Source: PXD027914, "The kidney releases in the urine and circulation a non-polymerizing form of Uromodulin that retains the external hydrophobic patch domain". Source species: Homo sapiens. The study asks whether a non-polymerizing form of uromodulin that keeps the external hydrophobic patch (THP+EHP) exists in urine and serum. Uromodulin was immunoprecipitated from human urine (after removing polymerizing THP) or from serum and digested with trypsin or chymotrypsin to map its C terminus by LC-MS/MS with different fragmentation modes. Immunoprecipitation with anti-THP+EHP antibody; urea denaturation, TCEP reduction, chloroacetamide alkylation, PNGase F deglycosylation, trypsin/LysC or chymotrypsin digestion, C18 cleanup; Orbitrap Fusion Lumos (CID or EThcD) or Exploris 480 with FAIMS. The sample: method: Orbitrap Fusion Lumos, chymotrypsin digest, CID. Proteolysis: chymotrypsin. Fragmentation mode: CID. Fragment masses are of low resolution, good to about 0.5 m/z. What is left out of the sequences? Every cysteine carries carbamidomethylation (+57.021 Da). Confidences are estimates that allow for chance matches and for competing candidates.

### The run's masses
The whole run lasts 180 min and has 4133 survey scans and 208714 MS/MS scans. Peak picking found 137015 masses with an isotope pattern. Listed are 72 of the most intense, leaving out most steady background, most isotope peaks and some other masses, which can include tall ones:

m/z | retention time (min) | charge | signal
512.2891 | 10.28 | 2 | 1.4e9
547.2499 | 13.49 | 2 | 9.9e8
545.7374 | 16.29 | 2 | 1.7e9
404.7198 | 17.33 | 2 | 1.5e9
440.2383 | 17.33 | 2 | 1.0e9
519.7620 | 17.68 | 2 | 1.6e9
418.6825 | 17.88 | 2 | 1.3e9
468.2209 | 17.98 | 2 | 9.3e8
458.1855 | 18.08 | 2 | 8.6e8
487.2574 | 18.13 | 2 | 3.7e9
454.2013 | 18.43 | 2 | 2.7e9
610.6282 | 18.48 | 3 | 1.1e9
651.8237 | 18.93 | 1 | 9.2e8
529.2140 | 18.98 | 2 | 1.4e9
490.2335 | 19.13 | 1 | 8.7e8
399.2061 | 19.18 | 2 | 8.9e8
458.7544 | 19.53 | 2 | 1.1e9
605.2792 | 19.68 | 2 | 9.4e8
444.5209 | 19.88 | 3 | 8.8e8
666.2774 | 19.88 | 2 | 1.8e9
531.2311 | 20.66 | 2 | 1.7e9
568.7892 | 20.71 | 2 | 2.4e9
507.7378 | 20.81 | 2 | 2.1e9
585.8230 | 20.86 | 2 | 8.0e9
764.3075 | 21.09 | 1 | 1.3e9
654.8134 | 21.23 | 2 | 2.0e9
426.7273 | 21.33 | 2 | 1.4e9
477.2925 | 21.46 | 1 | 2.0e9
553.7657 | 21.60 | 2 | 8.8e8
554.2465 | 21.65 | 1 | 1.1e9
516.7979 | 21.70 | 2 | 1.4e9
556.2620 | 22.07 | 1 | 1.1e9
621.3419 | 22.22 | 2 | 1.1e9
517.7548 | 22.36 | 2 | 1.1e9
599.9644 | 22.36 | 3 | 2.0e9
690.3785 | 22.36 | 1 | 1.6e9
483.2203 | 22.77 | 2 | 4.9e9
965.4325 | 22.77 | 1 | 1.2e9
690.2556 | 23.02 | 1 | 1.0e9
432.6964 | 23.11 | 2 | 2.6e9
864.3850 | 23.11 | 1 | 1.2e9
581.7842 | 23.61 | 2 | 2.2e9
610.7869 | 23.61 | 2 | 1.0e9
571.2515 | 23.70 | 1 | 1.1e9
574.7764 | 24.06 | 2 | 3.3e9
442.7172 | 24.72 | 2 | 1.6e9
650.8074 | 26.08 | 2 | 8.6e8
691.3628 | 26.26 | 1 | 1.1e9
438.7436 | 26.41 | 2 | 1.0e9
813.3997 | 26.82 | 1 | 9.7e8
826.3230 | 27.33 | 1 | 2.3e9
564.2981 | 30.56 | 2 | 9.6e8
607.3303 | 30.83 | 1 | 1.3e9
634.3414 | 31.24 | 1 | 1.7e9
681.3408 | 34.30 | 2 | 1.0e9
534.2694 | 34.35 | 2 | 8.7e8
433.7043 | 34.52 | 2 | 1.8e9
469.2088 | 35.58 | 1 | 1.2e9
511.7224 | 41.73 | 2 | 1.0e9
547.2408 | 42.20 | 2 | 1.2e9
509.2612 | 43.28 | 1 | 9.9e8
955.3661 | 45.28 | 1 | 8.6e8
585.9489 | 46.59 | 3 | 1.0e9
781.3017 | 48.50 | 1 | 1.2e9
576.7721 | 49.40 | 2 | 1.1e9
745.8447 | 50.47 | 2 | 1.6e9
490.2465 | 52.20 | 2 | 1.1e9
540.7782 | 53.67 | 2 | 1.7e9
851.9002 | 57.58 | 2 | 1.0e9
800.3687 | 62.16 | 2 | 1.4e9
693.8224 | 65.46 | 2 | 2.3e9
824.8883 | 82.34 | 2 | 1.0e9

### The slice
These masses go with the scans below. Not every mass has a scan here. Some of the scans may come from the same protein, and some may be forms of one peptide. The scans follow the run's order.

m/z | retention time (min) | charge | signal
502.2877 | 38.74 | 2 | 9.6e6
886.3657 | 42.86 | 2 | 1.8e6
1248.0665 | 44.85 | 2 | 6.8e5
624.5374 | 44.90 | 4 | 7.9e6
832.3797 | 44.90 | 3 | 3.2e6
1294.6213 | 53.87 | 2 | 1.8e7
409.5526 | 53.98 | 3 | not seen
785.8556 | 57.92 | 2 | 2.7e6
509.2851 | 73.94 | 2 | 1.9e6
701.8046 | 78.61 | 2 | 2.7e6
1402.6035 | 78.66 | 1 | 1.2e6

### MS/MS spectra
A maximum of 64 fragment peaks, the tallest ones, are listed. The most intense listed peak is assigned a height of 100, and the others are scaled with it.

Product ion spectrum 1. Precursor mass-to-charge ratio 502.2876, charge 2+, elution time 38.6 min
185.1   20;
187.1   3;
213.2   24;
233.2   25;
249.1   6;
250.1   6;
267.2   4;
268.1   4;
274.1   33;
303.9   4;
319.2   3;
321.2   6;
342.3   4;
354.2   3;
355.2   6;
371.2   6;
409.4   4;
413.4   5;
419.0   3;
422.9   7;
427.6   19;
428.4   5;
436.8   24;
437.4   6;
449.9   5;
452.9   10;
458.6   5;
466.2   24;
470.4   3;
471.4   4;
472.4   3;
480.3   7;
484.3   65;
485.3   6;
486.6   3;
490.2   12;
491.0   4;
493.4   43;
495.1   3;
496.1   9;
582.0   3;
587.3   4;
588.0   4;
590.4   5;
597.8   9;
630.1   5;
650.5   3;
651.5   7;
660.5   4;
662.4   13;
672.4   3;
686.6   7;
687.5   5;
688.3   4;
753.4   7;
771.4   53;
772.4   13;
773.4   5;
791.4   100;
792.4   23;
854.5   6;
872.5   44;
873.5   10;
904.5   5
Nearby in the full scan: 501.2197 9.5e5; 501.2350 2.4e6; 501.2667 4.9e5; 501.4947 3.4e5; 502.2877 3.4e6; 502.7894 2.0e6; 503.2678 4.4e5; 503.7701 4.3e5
Ion assignments:
233.2 → y2 +TL
662.4 → y6
791.4 → y7 +E
904.5 → y8 +L
452.9 → y8 2+
213.2 → b2 +VL
342.3 → b3 +E
470.4 → b4 +K
672.4 → b6 +DS
771.4 → b7 +V
872.5 → b8 +T
436.8 → b8 2+
753.4 → b7-H2O
854.5 → b8-H2O
185.1 → a2
493.4 → p-H2O 2+
772.4 → b7 iso1
792.4 → y7 iso1
873.5 → b8 iso1
Candidates:
  VLEKDSVTL (confidence 99%)
Source protein: Low affinity immunoglobulin gamma Fc region receptor III-A (FCGR3A, P08637) (or a close relative)

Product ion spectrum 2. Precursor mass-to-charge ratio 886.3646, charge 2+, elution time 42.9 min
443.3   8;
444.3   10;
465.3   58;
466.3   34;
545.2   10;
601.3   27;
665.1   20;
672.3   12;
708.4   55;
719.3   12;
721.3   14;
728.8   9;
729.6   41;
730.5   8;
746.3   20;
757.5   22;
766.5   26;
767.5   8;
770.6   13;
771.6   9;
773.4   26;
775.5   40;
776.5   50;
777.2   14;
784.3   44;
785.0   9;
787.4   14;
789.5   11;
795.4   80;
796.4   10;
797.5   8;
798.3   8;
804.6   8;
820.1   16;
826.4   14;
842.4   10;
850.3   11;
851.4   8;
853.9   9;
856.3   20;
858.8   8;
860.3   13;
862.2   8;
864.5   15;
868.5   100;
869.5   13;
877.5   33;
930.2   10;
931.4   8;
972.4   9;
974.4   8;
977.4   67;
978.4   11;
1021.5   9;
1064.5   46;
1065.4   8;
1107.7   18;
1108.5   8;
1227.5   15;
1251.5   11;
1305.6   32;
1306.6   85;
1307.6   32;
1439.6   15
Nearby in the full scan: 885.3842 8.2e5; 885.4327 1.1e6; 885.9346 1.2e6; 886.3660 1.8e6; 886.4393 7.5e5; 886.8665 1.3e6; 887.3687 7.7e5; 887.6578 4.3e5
Ion assignments:
977.4 → y8
1064.5 → y9 +S
1227.5 → y10 +Y
545.2 → b5
708.4 → b6 +Y
795.4 → b7 +S
1021.5 → b9 +PE
1251.5 → b11 +DN[Deamidated]
1439.6 → b13 +ST
784.3 → b14 2+ +Q
862.2 → y7-H2O
877.5 → p-H2O 2+
796.4 → b7 iso1
978.4 → y8 iso1
1065.4 → y9 iso1
Candidates:
  KCQGAYSPEDN[Deamidated]STQW (confidence 98%)
Source protein: Low affinity immunoglobulin gamma Fc region receptor III-A (FCGR3A, P08637) (or a close relative)

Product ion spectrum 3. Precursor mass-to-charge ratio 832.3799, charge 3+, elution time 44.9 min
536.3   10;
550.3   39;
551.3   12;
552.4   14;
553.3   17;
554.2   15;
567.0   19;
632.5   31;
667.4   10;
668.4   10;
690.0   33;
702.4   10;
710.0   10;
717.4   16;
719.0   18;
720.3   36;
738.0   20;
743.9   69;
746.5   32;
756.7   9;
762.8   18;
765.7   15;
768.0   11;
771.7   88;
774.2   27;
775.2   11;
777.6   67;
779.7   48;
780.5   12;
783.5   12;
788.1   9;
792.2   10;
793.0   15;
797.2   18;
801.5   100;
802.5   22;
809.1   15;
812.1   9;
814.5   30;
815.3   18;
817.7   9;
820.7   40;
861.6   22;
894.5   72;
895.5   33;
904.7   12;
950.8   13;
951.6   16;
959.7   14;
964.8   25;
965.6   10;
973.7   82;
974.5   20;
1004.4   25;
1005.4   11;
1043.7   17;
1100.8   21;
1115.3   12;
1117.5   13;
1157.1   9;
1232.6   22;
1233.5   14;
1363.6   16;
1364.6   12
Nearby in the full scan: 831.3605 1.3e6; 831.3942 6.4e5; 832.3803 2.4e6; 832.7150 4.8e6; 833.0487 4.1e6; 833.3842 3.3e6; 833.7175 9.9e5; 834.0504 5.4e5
Ion assignments:
550.3 → y5
1004.4 → y9
1117.5 → y10 +I
1232.6 → y11 +N[Deamidated]
1363.6 → y12 +M
801.5 → y14 2+ +TH
1043.7 → y19 2+
1100.8 → y20 2+ +N
779.7 → y21 3+ +H
894.5 → b9
567.0 → b11 2+ +TH
632.5 → b12 2+ +M
690.0 → b13 2+ +N[Deamidated]
746.5 → b14 2+ +I
797.2 → b15 2+ +T
861.6 → b16 2+ +E
973.7 → b18 2+ +SH
720.3 → b20 3+ +PN[Deamidated]
1115.3 → b21 2+ +A
743.9 → b21 3+
777.6 → b22 3+ +T
551.3 → y5 iso1
895.5 → b9 iso1
1005.4 → y9 iso1
1233.5 → y11 iso1
1364.6 → y12 iso1
Candidates:
  ASHNGKALDTHMN[Deamidated]ITESHPN[Deamidated]ATF (confidence 90%)
  ASHN[Deamidated]GKALDTHMNITESHPN[Deamidated]ATF (confidence 5%)
Too few site-determining ions to place the modification firmly.

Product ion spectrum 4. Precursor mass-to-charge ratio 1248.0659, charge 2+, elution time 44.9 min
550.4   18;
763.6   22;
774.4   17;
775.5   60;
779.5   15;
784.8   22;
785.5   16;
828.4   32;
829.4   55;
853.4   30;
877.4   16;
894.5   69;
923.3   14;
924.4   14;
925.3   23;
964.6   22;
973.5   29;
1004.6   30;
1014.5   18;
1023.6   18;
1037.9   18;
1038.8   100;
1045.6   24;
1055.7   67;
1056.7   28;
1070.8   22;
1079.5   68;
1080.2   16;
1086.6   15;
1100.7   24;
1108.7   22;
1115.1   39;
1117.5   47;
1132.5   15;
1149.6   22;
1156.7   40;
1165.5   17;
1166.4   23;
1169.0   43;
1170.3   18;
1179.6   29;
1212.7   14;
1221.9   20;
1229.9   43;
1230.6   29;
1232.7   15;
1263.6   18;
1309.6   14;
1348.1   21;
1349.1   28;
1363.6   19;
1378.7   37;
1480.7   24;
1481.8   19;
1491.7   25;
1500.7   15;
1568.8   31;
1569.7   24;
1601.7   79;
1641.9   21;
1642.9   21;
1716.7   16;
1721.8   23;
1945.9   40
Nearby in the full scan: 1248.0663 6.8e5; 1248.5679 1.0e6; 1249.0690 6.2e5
The same neutral mass as scan 3, at another charge and at about the same time. The peaks in common include scan 3's b18 2+, b21 2+, y5, y9, y10, y11, y12 and y20 2+.
Ion assignments:
550.4 → y5
774.4 → y7 +SH
1004.6 → y9 +TE
1117.5 → y10 +I
1232.7 → y11 +N[Deamidated]
1363.6 → y12 +M
1500.7 → y13 +H
1601.7 → y14 +T
1716.7 → y15 +D
1100.7 → y20 2+
1169.0 → y21 2+ +H
1212.7 → y22 2+ +S
779.5 → b8
894.5 → b9 +D
1132.5 → b11 +TH
1263.6 → b12 +M
1378.7 → b13 +N[Deamidated]
1491.7 → b14 +I
1721.8 → b16 +TE
1945.9 → b18 +SH
973.5 → b18 2+
1079.5 → b20 2+ +PN[Deamidated]
1115.1 → b21 2+ +A
877.4 → b9-NH3
Candidates:
  ASHNGKALDTHMN[Deamidated]ITESHPN[Deamidated]ATF (confidence 99%)

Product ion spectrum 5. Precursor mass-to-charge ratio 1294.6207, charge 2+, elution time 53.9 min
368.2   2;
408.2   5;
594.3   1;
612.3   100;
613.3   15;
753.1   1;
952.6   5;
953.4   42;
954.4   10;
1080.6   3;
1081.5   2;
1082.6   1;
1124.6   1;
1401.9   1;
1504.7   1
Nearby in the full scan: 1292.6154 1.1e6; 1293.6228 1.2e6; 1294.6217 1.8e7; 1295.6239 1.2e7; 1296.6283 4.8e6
Ion assignments: none made
Candidates: no confident match

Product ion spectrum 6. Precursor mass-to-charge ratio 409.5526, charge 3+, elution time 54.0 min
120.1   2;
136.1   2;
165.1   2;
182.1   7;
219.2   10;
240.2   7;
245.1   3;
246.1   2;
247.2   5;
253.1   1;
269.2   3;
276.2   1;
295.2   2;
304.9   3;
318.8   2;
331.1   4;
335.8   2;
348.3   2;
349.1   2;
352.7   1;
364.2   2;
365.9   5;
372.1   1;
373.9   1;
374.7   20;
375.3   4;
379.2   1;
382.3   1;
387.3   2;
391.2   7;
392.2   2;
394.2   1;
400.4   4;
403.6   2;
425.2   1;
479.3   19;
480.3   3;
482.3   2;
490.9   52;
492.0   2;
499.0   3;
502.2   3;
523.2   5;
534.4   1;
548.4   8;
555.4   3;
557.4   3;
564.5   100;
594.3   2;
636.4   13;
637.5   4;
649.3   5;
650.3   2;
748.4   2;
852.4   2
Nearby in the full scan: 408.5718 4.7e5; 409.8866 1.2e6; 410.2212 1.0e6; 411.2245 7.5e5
Ion assignments:
269.2 → y2 +HL
479.3 → y4 +PI
240.2 → y4 2+
490.9 → y8 2+
564.5 → y9 2+ +F
247.2 → b2 +VF
375.3 → b3 +K
748.4 → b6 +EED
374.7 → b6 2+
548.4 → b9 2+ +PIH
364.2 → y3-H2O
219.2 → a2
120.1 → imm. F
480.3 → y4 iso1
Candidates:
  VFKEEDPIHL (confidence 99%)
Source protein: Low affinity immunoglobulin gamma Fc region receptor III-A (FCGR3A, P08637) (or a close relative)

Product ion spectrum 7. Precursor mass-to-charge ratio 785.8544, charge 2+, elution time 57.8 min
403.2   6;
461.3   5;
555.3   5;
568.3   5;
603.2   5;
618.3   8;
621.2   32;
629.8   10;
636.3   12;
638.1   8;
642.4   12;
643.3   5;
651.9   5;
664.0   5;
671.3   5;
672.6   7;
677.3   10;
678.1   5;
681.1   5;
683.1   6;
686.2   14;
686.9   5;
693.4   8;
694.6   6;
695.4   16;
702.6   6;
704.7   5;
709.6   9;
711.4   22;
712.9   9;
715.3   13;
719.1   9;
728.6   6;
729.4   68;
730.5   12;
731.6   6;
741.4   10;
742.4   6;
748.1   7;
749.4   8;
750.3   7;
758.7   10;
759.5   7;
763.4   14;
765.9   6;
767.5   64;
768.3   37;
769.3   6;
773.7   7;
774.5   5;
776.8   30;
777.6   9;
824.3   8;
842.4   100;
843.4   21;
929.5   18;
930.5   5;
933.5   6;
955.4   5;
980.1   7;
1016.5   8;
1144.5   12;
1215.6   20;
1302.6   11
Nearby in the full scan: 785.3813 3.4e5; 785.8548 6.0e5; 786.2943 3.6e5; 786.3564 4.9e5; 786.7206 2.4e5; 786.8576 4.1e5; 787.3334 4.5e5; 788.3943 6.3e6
Ion assignments:
555.3 → y5
642.4 → y6 +S
842.4 → y8 +IS
929.5 → b8
1016.5 → b9 +S
1144.5 → b10 +Q
1215.6 → b11 +A
1302.6 → b12 +S
695.4 → b13 2+ +S
711.4 → b6-H2O or y7-H2O
729.4 → y7 or b6
776.8 → p-H2O 2+
643.3 → y6 iso1
843.4 → y8 iso1
930.5 → b8 iso1
Candidates:
  FHN[Deamidated]ESLISSQASSY (confidence 35%)
Source protein: Low affinity immunoglobulin gamma Fc region receptor III-A (FCGR3A, P08637), if the peptide is right

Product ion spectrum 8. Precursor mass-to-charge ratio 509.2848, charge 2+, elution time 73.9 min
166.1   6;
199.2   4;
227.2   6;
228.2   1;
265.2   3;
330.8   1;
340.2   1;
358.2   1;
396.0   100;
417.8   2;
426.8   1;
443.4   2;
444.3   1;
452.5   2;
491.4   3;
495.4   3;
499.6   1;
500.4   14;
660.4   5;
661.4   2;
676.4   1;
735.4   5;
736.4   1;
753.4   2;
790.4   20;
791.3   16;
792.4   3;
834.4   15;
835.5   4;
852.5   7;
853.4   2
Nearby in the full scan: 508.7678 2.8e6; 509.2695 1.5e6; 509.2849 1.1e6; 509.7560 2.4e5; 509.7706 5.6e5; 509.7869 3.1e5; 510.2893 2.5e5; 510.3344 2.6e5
Ion assignments:
166.1 → y1 +F
265.2 → y2 +V
660.4 → y6
358.2 → b3 +EDL
753.4 → b7
852.5 → b8 +V
340.2 → b3-H2O
735.4 → b7-H2O
834.4 → b8-H2O
500.4 → p-H2O 2+
661.4 → y6 iso1
853.4 → b8 iso1
Candidates:
  EDLPKAVVF (confidence 85%)
Source protein: Low affinity immunoglobulin gamma Fc region receptor III-A (FCGR3A, P08637) (or a close relative)

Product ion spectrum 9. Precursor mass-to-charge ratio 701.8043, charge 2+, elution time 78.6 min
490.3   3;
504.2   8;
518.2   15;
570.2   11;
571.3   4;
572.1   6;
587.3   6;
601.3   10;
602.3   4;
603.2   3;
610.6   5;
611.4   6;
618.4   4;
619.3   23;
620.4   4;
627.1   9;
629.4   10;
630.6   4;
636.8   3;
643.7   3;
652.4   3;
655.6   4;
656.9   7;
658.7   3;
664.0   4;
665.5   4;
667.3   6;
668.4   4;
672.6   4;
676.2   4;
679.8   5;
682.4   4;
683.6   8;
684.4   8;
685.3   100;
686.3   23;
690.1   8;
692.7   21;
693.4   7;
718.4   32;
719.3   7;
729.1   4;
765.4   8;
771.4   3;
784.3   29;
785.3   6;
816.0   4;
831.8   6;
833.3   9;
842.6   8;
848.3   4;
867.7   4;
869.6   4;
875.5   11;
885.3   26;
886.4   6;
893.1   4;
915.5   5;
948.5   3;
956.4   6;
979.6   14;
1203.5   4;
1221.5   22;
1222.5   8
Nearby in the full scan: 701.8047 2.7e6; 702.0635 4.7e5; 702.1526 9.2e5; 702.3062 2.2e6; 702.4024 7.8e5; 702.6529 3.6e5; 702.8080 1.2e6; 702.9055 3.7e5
Ion assignments:
570.2 → y5
685.3 → y6 +D
784.3 → y7 +V
885.3 → y8 +T
956.4 → y9 +A
518.2 → b5
619.3 → b6 +T
718.4 → b7 +V
833.3 → b8 +D
948.5 → b9 +D
1221.5 → b12 +SGE
667.3 → y6-H2O
601.3 → b6-H2O
1203.5 → b12-H2O
490.3 → a5
692.7 → p-H2O 2+
571.3 → y5 iso1
602.3 → b6-H2O iso1
620.4 → b6 iso1
686.3 → y6 iso1
719.3 → b7 iso1
785.3 → y7 iso1
886.4 → y8 iso1
1222.5 → b12 iso1
Candidates:
  FIDAATVDDSGEY (confidence 99%)
Source protein: Low affinity immunoglobulin gamma Fc region receptor III-A (FCGR3A, P08637)

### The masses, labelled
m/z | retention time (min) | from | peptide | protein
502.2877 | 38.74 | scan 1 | VLEKDSVTL | FCGR3A (or a close relative)
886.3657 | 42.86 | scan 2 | KCQGAYSPEDN[Deamidated]STQW | FCGR3A (or a close relative)
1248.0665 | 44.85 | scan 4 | ASHNGKALDTHMN[Deamidated]ITESHPN[Deamidated]ATF | -
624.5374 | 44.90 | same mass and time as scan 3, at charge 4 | ASHNGKALDTHMN[Deamidated]ITESHPN[Deamidated]ATF (site uncertain) | -
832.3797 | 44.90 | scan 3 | ASHNGKALDTHMN[Deamidated]ITESHPN[Deamidated]ATF (site uncertain) | -
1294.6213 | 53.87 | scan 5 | unlabelled | -
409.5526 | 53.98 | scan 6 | VFKEEDPIHL | FCGR3A (or a close relative)
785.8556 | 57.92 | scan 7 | FHN[Deamidated]ESLISSQASSY (only a guess) | FCGR3A, if the peptide is right
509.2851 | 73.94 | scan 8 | EDLPKAVVF | FCGR3A (or a close relative)
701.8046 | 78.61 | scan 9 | FIDAATVDDSGEY | FCGR3A
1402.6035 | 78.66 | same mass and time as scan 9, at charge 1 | FIDAATVDDSGEY | FCGR3A

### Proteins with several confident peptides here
- Scans 1, 2, 6, 8 and 9: 5 peptides of Low affinity immunoglobulin gamma Fc region receptor III-A (FCGR3A, P08637). These scans cover residues 21-29, 37-60, 75-87 and 117-126 of its 254 residues. 4 of the peptides could also come from a close relative. Scan 7 may belong here too.